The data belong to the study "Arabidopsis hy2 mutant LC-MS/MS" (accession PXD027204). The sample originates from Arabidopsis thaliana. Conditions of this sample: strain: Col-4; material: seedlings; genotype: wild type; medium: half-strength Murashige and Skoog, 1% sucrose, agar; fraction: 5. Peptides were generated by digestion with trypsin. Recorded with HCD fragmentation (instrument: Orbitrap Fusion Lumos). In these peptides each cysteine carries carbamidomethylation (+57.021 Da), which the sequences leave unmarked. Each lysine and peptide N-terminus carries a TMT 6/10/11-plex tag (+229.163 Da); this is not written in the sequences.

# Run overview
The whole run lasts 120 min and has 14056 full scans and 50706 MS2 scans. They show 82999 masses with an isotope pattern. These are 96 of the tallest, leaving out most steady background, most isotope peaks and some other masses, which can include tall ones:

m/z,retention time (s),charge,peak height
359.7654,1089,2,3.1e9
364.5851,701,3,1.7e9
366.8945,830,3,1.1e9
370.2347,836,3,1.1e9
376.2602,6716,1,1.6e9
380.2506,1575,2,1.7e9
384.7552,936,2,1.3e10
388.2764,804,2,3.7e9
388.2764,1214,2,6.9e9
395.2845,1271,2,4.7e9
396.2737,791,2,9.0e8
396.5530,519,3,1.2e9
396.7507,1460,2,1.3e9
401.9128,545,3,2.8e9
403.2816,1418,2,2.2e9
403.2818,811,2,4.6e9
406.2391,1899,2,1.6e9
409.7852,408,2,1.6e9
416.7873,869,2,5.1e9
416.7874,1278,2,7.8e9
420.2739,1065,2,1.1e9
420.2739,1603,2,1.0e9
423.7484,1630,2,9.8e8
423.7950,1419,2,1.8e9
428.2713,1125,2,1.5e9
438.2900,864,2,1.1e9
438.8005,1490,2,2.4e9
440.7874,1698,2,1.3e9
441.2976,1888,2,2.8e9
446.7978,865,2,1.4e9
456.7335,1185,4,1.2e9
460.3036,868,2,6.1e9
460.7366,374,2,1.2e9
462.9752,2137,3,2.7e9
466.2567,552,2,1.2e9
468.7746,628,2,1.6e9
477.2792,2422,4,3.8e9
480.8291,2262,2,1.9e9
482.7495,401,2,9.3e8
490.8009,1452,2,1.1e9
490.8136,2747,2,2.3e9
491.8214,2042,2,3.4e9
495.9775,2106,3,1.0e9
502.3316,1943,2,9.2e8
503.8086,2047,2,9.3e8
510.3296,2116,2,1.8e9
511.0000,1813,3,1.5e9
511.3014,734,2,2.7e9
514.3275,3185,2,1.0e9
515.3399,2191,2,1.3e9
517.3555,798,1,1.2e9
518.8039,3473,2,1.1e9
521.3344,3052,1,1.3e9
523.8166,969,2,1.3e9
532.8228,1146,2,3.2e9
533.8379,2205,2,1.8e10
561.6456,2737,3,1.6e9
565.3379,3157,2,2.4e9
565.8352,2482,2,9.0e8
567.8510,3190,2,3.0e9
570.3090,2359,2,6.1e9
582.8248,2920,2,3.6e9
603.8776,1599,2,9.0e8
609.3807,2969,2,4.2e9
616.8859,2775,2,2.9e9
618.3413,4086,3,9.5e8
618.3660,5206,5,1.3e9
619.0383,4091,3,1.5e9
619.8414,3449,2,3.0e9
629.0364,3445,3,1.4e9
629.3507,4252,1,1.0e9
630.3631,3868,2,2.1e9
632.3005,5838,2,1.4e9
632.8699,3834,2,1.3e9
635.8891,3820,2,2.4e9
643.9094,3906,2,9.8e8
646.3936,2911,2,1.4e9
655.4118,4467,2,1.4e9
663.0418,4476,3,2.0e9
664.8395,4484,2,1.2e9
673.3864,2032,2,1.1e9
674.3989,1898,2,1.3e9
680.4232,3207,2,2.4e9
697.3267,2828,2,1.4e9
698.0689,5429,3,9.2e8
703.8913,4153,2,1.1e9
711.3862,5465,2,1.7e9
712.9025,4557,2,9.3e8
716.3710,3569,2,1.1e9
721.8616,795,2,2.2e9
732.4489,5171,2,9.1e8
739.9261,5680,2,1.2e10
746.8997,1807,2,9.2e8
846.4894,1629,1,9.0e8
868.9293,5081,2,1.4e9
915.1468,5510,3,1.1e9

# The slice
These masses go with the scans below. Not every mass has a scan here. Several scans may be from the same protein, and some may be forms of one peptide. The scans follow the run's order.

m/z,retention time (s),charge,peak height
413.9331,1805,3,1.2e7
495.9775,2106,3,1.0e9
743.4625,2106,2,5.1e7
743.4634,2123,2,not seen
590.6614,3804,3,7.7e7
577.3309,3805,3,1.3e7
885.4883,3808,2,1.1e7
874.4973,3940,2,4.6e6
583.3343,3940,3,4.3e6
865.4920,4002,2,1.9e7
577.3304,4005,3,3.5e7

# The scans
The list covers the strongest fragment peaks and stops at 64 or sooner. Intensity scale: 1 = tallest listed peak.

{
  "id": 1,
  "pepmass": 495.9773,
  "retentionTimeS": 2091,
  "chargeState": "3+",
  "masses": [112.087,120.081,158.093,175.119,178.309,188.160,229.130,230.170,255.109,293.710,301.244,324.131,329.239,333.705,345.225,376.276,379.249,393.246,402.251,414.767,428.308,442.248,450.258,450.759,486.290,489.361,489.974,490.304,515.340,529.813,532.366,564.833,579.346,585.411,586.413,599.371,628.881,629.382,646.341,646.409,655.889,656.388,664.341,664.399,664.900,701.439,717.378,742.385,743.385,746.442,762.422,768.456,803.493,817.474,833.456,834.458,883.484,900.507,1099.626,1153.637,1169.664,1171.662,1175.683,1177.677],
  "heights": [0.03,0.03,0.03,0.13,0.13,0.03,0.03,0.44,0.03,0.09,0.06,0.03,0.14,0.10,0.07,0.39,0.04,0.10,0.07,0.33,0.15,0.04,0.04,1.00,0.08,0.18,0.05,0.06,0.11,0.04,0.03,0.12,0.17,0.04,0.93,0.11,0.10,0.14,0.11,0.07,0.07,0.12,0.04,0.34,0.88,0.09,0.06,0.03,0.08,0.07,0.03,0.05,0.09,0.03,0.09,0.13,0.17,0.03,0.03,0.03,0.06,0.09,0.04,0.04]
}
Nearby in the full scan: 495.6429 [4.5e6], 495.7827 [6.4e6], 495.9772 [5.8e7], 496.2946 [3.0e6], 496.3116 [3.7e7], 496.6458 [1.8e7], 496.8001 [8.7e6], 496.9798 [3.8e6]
Fragment matches:
376.28  y1+ +K
489.36  y2+ +L
586.41  y3+ +P
293.71  y3++
701.44  y4+ +D
529.81  y7++ +SNR
579.35  y8++ +V
329.24  b1+ +V
428.31  b2+ +V
515.34  b3+ +S
629.38  b4+ +N
393.25  b5++ +R
900.51  b6+ +D
450.76  b6++
768.46  b5-NH3+
883.48  b6-NH3+
442.25  b6-NH3++
301.24  a1+
489.97  prec-H2O+++
490.30  prec-NH3+++
112.09  immonium R-NH3
230.17  cleaved tag
Match: VVSNRDPLK (prob. 99%)
Protein: Glyceraldehyde-3-phosphate dehydrogenase GAPB, chloroplastic (GAPB, P25857)

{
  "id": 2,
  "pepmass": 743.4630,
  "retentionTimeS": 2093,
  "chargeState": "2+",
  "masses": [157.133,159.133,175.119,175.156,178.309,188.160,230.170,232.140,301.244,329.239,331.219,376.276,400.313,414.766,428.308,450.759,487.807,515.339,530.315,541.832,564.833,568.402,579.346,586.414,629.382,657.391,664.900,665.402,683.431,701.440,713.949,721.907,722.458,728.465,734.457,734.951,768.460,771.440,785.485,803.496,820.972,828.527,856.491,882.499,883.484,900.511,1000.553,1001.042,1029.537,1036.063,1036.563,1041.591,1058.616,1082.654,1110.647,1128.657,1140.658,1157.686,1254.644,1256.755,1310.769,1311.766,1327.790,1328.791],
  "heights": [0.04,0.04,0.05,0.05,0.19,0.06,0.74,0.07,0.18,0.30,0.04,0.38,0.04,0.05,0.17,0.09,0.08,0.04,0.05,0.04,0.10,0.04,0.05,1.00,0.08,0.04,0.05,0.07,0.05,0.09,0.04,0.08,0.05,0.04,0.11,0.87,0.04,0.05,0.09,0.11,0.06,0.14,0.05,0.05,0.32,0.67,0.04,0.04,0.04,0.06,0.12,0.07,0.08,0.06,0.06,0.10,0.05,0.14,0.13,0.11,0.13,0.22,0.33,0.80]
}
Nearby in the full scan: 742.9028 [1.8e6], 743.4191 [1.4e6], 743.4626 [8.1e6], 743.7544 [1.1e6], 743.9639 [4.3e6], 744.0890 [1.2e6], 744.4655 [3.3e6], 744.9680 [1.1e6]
Same neutral mass as scan 1, at another charge and at about the same time. Shared peaks include that scan's b3+, b4+, b6+, b6++, y1+, y3+, y4+ and y8++.
Fragment matches:
376.28  y1+ +K
586.41  y3+ +PL
701.44  y4+ +D
1058.62  y7+ +SNR
1157.69  y8+ +V
579.35  y8++
329.24  b1+ +V
428.31  b2+ +V
515.34  b3+ +S
629.38  b4+ +N
785.49  b5+ +R
900.51  b6+ +D
450.76  b6++
1110.65  b8+ +PL
568.40  y3-H2O+
683.43  y4-H2O+
1041.59  y7-NH3+
1140.66  y8-NH3+
768.46  b5-NH3+
882.50  b6-H2O+
883.48  b6-NH3+
301.24  a1+
400.31  a2+
1082.65  a8+
734.46  prec-H2O++
734.95  prec-NH3++
230.17  cleaved tag
Match: VVSNRDPLK (prob. 99%)
Protein: Glyceraldehyde-3-phosphate dehydrogenase GAPB, chloroplastic (GAPB, P25857)

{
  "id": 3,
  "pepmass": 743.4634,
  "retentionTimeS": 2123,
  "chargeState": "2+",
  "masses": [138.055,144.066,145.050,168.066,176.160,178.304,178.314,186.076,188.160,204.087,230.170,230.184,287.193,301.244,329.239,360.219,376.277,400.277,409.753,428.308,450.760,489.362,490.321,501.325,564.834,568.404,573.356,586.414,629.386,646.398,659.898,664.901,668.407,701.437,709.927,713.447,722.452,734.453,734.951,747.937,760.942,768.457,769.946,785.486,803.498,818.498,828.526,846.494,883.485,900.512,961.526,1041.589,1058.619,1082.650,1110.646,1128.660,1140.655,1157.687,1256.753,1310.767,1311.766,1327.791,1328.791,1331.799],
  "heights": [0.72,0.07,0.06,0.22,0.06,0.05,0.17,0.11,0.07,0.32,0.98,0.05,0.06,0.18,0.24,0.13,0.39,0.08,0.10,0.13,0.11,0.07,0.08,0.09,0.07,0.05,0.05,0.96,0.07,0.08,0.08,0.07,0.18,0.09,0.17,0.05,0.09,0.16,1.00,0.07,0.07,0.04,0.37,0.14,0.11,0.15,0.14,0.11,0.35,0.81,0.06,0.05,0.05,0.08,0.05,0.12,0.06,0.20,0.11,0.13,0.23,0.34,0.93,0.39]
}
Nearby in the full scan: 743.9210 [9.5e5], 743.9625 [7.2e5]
Same precursor as scan 2 and at about the same time. Recurring here: scan 2's b6+, b6++, b8+, y1+, y3+, y4+, y7+ and y8+.
Fragment matches:
376.28  y1+ +K
489.36  y2+ +L
586.41  y3+ +P
701.44  y4+ +D
1058.62  y7+ +SNR
1157.69  y8+ +V
329.24  b1+ +V
428.31  b2+ +V
629.39  b4+ +SN
785.49  b5+ +R
900.51  b6+ +D
450.76  b6++
1110.65  b8+ +PL
568.40  y3-H2O+
1041.59  y7-NH3+
1140.66  y8-NH3+
768.46  b5-NH3+
883.49  b6-NH3+
301.24  a1+
1082.65  a8+
734.45  prec-H2O++
734.95  prec-NH3++
230.17  cleaved tag
Match: VVSNRDPLK (prob. 99%)
Protein: Glyceraldehyde-3-phosphate dehydrogenase GAPB, chloroplastic (GAPB, P25857)

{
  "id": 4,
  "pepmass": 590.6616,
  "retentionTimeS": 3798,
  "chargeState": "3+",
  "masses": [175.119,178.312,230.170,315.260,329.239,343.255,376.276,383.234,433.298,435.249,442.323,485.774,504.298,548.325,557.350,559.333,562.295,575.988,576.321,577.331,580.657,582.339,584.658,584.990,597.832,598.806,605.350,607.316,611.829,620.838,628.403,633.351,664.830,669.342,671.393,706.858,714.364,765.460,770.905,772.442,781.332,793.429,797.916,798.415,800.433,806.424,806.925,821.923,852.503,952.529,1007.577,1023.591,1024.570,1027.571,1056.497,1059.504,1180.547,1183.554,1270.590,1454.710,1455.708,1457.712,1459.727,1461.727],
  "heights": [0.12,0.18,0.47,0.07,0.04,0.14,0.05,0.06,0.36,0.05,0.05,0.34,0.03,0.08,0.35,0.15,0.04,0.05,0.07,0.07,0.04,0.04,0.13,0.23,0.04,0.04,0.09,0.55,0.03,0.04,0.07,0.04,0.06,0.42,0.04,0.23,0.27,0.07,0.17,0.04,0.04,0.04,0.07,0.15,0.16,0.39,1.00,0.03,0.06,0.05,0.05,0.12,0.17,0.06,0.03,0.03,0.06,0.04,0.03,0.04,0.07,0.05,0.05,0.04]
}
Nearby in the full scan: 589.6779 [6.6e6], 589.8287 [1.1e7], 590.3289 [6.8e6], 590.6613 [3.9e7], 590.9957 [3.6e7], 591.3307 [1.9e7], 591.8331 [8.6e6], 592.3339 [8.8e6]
Fragment matches:
376.28  y1+ +K
433.30  y2+ +G
435.25  y6++
485.77  y7++ +T
607.32  y9++ +NE
664.83  y10++ +D
714.36  y11++ +V
343.26  b1+ +I
442.32  b2+ +V
557.35  b3+ +D
671.39  b4+ +N
800.43  b5+ +E
952.53  y7-H2O+
598.81  y9-NH3++
315.26  a1+
772.44  a5+
584.66  prec-H2O+++
584.99  prec-NH3+++
230.17  cleaved tag
Match: IVDNETISVDGK + a sodium ion in place of a proton (+21.982 Da) (site open) (prob. 90%)
Protein: Glyceraldehyde-3-phosphate dehydrogenase GAPB, chloroplastic (GAPB, P25857)

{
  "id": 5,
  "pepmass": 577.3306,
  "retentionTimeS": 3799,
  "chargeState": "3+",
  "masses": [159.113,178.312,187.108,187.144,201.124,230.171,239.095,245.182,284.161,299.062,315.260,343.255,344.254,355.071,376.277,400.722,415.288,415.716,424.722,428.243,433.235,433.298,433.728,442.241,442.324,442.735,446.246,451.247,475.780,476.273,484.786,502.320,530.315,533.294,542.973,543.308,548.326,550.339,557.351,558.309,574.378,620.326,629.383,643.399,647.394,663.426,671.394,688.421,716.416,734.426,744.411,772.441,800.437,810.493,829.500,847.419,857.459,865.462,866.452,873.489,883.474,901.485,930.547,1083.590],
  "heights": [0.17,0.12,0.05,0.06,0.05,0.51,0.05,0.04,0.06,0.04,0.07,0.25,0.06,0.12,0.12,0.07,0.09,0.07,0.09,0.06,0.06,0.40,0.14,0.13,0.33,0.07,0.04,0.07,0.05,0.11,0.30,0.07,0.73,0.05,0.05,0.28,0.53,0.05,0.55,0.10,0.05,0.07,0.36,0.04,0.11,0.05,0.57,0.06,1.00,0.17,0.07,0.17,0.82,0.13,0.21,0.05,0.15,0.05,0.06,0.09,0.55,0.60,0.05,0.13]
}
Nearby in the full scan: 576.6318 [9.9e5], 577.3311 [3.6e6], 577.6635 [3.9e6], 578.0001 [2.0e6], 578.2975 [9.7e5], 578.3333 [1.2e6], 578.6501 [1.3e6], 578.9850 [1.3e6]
Fragment matches: none
Match: not identified

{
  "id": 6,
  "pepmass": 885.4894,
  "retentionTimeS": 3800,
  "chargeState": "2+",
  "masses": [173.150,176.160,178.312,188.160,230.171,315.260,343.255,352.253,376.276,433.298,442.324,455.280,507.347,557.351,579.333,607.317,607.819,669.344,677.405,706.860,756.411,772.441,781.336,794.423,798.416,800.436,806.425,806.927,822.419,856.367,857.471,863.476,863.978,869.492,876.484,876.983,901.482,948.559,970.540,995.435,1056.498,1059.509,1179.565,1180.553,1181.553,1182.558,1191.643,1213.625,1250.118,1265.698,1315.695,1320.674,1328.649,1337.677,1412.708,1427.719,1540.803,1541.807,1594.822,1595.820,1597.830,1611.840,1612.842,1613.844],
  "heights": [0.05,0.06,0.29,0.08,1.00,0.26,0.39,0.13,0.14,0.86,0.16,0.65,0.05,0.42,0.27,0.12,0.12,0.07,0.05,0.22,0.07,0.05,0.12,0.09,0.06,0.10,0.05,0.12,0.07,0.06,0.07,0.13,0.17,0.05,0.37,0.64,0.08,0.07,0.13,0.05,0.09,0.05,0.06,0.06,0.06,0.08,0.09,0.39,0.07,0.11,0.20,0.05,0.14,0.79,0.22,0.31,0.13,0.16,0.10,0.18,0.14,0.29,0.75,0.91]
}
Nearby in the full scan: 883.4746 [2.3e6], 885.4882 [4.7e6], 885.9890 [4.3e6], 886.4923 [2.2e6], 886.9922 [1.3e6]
Same neutral mass as scan 4, at another charge and at about the same time. Shared peaks include that scan's b1+, b2+, b3+, b5+, y1+, y2+ and y9++.
Fragment matches:
376.28  y1+ +K
433.30  y2+ +G
756.41  y5+ +SVD(+21.98)
869.49  y6+ +I
970.54  y7+ +T
1213.63  y9+ +NE
607.32  y9++
1328.65  y10+ +D
1427.72  y11+ +V
343.26  b1+ +I
442.32  b2+ +V
557.35  b3+ +D
800.44  b5+ +NE
901.48  b6+ +T
1337.68  b10+
315.26  a1+
772.44  a5+
876.48  prec-H2O++
230.17  cleaved tag
607.82  y9++ iso1
876.98  prec-H2O++ iso1
Match: IVDNETISVDGK with a sodium ion in place of a proton (+21.982 Da); the site is not settled (prob. 90%)
Protein: Glyceraldehyde-3-phosphate dehydrogenase GAPB, chloroplastic (GAPB, P25857)

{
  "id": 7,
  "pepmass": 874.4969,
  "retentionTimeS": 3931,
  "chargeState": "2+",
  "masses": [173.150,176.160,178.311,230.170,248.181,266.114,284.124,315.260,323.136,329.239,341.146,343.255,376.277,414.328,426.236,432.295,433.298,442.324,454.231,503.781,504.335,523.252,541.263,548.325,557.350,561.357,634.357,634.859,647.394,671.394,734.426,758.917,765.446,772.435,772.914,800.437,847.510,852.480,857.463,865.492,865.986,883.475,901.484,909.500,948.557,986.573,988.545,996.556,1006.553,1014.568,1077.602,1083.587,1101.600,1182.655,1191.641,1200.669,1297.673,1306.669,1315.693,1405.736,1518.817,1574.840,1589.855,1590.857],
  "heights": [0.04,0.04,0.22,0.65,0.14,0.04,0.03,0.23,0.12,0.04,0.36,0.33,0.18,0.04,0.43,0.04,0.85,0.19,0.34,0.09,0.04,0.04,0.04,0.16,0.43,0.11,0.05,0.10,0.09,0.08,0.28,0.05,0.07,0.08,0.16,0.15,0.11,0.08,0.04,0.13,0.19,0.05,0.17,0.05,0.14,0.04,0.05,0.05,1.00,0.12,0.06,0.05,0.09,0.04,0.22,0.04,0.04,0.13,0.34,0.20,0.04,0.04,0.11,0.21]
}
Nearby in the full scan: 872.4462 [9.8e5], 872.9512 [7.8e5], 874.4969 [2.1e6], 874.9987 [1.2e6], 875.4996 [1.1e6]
Compared with scan 4, this peptide measures about 21.98 Da lighter. Shared peaks include that scan's b1+, b2+, b3+, b4+, b5+, y1+ and y2+.
Fragment matches:
376.28  y1+ +K
433.30  y2+ +G
548.33  y3+ +D
647.39  y4+ +V
734.43  y5+ +S
847.51  y6+ +I
948.56  y7+ +T
1077.60  y8+ +E
1191.64  y9+ +N
1306.67  y10+ +D
1405.74  y11+ +V
343.26  b1+ +I
442.32  b2+ +V
557.35  b3+ +D
671.39  b4+ +N
800.44  b5+ +E
901.48  b6+ +T
1014.57  b7+ +I
1101.60  b8+ +S
1200.67  b9+ +V
1315.69  b10+ +D
883.48  b6-H2O+
996.56  b7-H2O+
1083.59  b8-H2O+
1182.66  b9-H2O+
315.26  a1+
414.33  a2+
986.57  a7+
865.49  prec-H2O++
865.99  prec-NH3++
230.17  cleaved tag
Match: IVDNETISVDGK (prob. 99%)
Protein: Glyceraldehyde-3-phosphate dehydrogenase GAPB, chloroplastic (GAPB, P25857)

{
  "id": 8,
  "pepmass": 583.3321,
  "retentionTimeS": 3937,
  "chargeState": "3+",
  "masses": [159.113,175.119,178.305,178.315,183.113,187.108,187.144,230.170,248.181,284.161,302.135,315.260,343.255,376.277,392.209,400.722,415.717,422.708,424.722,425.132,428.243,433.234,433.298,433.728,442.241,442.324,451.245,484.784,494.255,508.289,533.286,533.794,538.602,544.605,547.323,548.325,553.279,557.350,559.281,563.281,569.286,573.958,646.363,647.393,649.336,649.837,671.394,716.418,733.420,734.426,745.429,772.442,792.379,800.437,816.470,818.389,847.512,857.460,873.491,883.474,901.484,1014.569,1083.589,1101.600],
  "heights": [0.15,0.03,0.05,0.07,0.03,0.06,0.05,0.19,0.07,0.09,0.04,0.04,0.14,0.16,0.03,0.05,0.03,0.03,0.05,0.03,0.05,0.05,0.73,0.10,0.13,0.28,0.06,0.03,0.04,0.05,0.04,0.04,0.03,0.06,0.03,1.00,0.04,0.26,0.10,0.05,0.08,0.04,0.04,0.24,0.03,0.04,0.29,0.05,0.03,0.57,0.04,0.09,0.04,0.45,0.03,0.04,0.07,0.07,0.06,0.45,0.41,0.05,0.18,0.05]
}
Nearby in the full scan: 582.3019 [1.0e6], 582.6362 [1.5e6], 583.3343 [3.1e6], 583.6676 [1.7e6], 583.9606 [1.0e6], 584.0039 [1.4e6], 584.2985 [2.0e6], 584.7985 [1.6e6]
The same neutral mass as scan 7, in a different charge state and at about the same time. Recurring here: scan 7's b7+, b8+, y1+, y2+, y3+, y4+, y5+ and y6+.
Fragment matches:
376.28  y1+ +K
433.30  y2+ +G
548.33  y3+ +D
647.39  y4+ +V
734.43  y5+ +S
847.51  y6+ +I
343.26  b1+ +I
442.32  b2+ +V
557.35  b3+ +D
671.39  b4+ +N
800.44  b5+ +E
901.48  b6+ +T
1014.57  b7+ +I
1101.60  b8+ +S
716.42  y5-H2O+
883.47  b6-H2O+
1083.59  b8-H2O+
315.26  a1+
772.44  a5+
873.49  a6+
159.11  int(SV-CO)
187.11  int(SV)
302.14  int(SVD)
230.17  cleaved tag
Match: IVDNETISVDGK (prob. 99%)
Protein: Glyceraldehyde-3-phosphate dehydrogenase GAPB, chloroplastic (GAPB, P25857)

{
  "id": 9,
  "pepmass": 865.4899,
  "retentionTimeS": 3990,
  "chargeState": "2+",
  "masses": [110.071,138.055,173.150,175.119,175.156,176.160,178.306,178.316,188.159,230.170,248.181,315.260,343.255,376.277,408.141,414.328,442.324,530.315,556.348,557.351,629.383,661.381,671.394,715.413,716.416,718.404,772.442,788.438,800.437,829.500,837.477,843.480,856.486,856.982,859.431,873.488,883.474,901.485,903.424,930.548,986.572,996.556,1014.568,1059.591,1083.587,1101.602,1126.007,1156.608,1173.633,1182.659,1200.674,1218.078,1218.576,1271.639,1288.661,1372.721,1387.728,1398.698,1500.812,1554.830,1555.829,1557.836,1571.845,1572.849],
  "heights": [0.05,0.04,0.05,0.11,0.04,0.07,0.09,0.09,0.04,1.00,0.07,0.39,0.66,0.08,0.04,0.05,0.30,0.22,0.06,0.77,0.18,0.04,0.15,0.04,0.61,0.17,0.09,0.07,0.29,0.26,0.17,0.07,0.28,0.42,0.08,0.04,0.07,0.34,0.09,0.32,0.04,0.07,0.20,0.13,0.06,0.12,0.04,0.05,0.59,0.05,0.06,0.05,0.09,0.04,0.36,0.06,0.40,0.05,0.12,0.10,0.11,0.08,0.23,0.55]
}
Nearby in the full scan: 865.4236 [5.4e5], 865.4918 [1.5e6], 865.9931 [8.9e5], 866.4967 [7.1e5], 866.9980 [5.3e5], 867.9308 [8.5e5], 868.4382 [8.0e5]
Compared with scan 8, the neutral mass is about 18.01 Da lighter. The peaks in common include scan 8's b2+, b3+, b4+, b5+, b6+, b7+, b8+ and y1+. Moved by the same mass: that scan's y3+ to 530.32, y4+ to 629.38, y5+ to 716.42, y6+ to 829.50.
Fragment matches:
376.28  y1+ +K
530.32  y3+ +D(-18.01)G
629.38  y4+ +V
716.42  y5+ +S
829.50  y6+ +I
930.55  y7+ +T
1059.59  y8+ +E
1173.63  y9+ +N
1288.66  y10+ +D
1387.73  y11+ +V
343.26  b1+ +I
442.32  b2+ +V
557.35  b3+ +D
671.39  b4+ +N
800.44  b5+ +E
901.49  b6+ +T
1014.57  b7+ +I
1101.60  b8+ +S
1200.67  b9+ +V
1156.61  y9-NH3+
1271.64  y10-NH3+
883.47  b6-H2O+
996.56  b7-H2O+
1083.59  b8-H2O+
1182.66  b9-H2O+
315.26  a1+
414.33  a2+
772.44  a5+
873.49  a6+
986.57  a7+
856.49  prec-H2O++
856.98  prec-NH3++
230.17  cleaved tag
Match: IVDNETISVD(-18.01)GK (prob. 90%)
Protein: Glyceraldehyde-3-phosphate dehydrogenase GAPB, chloroplastic (GAPB, P25857)

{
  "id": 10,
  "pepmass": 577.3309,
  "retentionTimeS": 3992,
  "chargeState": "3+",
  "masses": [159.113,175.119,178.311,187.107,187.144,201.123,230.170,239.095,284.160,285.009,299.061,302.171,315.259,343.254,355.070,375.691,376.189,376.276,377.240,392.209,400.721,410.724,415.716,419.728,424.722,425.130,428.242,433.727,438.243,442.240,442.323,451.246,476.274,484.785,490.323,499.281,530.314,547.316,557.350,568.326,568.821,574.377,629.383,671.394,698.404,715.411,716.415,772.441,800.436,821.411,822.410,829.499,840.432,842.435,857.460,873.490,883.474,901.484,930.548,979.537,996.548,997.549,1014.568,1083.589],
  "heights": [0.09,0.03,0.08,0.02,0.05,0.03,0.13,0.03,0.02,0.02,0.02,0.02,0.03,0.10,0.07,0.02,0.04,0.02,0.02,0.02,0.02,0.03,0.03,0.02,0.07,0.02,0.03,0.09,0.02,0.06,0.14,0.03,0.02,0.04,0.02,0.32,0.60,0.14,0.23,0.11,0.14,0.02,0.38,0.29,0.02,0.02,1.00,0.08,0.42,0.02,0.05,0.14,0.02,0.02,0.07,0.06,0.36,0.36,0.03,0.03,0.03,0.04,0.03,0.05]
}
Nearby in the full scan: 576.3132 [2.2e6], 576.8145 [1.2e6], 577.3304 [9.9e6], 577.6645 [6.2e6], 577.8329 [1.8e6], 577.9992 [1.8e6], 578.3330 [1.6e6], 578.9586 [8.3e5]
Same neutral mass as scan 9, in a different charge state and at about the same time. The peaks in common include scan 9's b6+, b7+, y1+, y3+, y4+, y5+, y6+ and y7+.
Fragment matches:
376.28  y1+ +K
530.31  y3+ +D(-18.01)G
629.38  y4+ +V
716.42  y5+ +S
829.50  y6+ +I
930.55  y7+ +T
343.25  b1+ +I
442.32  b2+ +V
557.35  b3+ +D
671.39  b4+ +N
800.44  b5+ +E
901.48  b6+ +T
1014.57  b7+ +I
698.40  y5-H2O+
883.47  b6-H2O+
997.55  b7-NH3+
1083.59  b8-H2O+
315.26  a1+
772.44  a5+
873.49  a6+
159.11  int(SV-CO)
187.11  int(SV)
201.12  int(IS)
284.16  int(TIS-H2O)
302.17  int(TIS)
230.17  cleaved tag
Match: IVDNETISVD(-18.01)GK (prob. 90%)
Protein: Glyceraldehyde-3-phosphate dehydrogenase GAPB, chloroplastic (GAPB, P25857)

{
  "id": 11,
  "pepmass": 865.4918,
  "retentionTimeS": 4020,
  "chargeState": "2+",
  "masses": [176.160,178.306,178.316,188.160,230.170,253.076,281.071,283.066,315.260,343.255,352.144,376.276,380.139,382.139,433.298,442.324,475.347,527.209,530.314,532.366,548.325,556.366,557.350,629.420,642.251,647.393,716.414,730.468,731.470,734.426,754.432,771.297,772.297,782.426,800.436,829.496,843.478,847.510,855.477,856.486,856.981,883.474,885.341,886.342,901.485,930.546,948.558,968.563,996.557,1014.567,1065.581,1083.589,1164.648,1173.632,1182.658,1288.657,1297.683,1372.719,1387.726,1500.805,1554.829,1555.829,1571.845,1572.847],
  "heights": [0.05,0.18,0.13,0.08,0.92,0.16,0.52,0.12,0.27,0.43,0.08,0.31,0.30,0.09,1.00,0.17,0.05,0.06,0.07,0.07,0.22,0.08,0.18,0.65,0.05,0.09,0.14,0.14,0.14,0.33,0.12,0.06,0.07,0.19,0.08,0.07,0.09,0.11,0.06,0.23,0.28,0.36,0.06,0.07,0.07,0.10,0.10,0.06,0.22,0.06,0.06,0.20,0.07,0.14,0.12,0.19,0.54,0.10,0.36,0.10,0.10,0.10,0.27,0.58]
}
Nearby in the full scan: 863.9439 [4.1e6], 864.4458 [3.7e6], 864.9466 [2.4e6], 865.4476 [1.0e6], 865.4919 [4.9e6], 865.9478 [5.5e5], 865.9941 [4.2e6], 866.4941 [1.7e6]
The same neutral mass as scan 10, in a different charge state and at about the same time. A modification may sit on another residue here, which would move the fragments between the two sites. Shared peaks include scan 10's b3+, b5+, b6+, b7+, y1+, y5+, y6+ and y7+.
Fragment matches:
376.28  y1+ +K
433.30  y2+ +G
548.33  y3+ +D
647.39  y4+ +V
716.41  y5+ +S(-18.01)
829.50  y6+ +I
930.55  y7+ +T
1173.63  y9+ +NE
1288.66  y10+ +D
1387.73  y11+ +V
343.26  b1+ +I
442.32  b2+ +V
557.35  b3+ +D
800.44  b5+ +NE
901.49  b6+ +T
1014.57  b7+ +I
1083.59  b8+ +S(-18.01)
1182.66  b9+ +V
1297.68  b10+ +D
530.31  y3-H2O+
782.43  b5-H2O+
883.47  b6-H2O+
996.56  b7-H2O+
1065.58  b8-H2O+
1164.65  b9-H2O+
315.26  a1+
856.49  prec-H2O++
856.98  prec-NH3++
230.17  cleaved tag
Match: IVDNETIS(-18.01)VDGK (prob. 60%); IVDNE(-18.01)TISVDGK (prob. 20%); IVDNET(-18.01)ISVDGK (prob. 10%)
Localization is not certain.
Protein: Glyceraldehyde-3-phosphate dehydrogenase GAPB, chloroplastic (GAPB, P25857)

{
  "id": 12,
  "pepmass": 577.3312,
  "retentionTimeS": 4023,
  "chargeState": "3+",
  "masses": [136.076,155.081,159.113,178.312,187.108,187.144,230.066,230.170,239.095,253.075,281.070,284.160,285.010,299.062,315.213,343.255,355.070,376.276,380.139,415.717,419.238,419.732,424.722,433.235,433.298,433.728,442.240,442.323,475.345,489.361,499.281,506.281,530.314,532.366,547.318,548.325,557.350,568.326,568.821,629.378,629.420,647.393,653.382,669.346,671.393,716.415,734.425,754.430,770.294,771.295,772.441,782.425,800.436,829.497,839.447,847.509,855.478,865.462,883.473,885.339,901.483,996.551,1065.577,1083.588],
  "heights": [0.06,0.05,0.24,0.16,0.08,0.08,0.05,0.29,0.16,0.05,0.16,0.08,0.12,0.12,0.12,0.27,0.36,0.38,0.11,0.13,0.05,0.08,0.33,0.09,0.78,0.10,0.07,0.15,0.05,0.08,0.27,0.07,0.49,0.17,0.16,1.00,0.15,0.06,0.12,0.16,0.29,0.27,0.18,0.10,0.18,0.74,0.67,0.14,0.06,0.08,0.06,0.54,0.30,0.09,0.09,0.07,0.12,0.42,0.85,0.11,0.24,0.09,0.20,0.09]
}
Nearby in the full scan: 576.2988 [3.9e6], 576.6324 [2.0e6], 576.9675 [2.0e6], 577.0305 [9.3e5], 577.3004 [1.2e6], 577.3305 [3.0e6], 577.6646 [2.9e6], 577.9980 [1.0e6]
Fragment matches:
376.28  y1+ +K
433.30  y2+ +G
548.33  y3+ +D
647.39  y4+ +V
734.43  y5+ +S
847.51  y6+ +I
343.26  b1+ +I
442.32  b2+ +V
557.35  b3+ +D
671.39  b4+ +N
800.44  b5+ +E
883.47  b6+ +T(-18.01)
996.55  b7+ +I
1083.59  b8+ +S
530.31  y3-H2O+
629.38  y4-H2O+
716.42  y5-H2O+
829.50  y6-H2O+
653.38  b4-H2O+
782.43  b5-H2O+
865.46  b6-H2O+
1065.58  b8-H2O+
772.44  a5+
855.48  a6+
159.11  int(SV-CO)
187.11  int(SV)
284.16  int(T(-18.01)IS)
230.17  cleaved tag
Match: IVDNET(-18.01)ISVDGK (prob. 45%); IVDNE(-18.01)TISVDGK (prob. 40%)
Localization is not certain.
Protein: Glyceraldehyde-3-phosphate dehydrogenase GAPB, chloroplastic (GAPB, P25857)

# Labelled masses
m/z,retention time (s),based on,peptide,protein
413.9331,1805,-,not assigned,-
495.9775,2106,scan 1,VVSNRDPLK,GAPB
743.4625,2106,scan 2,VVSNRDPLK,GAPB
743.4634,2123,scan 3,VVSNRDPLK,GAPB
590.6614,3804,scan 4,"IVDNETISVDGK plus a sodium ion in place of a proton (+21.982 Da), site not determined",GAPB
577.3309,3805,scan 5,not assigned,-
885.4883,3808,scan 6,IVDNETISVDGK with a sodium ion in place of a proton (+21.982 Da) (unlocalised),GAPB
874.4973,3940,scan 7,IVDNETISVDGK,GAPB
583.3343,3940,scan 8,IVDNETISVDGK,GAPB
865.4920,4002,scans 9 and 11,IVDNETISVD(-18.01)GK,GAPB
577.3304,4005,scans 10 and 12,IVDNETISVD(-18.01)GK,GAPB

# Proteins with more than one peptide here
- Scans 1, 2, 3, 4, 6, 7, 8, 9, 10, 11 and 12: 2 peptides of Glyceraldehyde-3-phosphate dehydrogenase GAPB, chloroplastic (GAPB, P25857). These scans cover residues 141-152 and 156-164 of its 447 residues.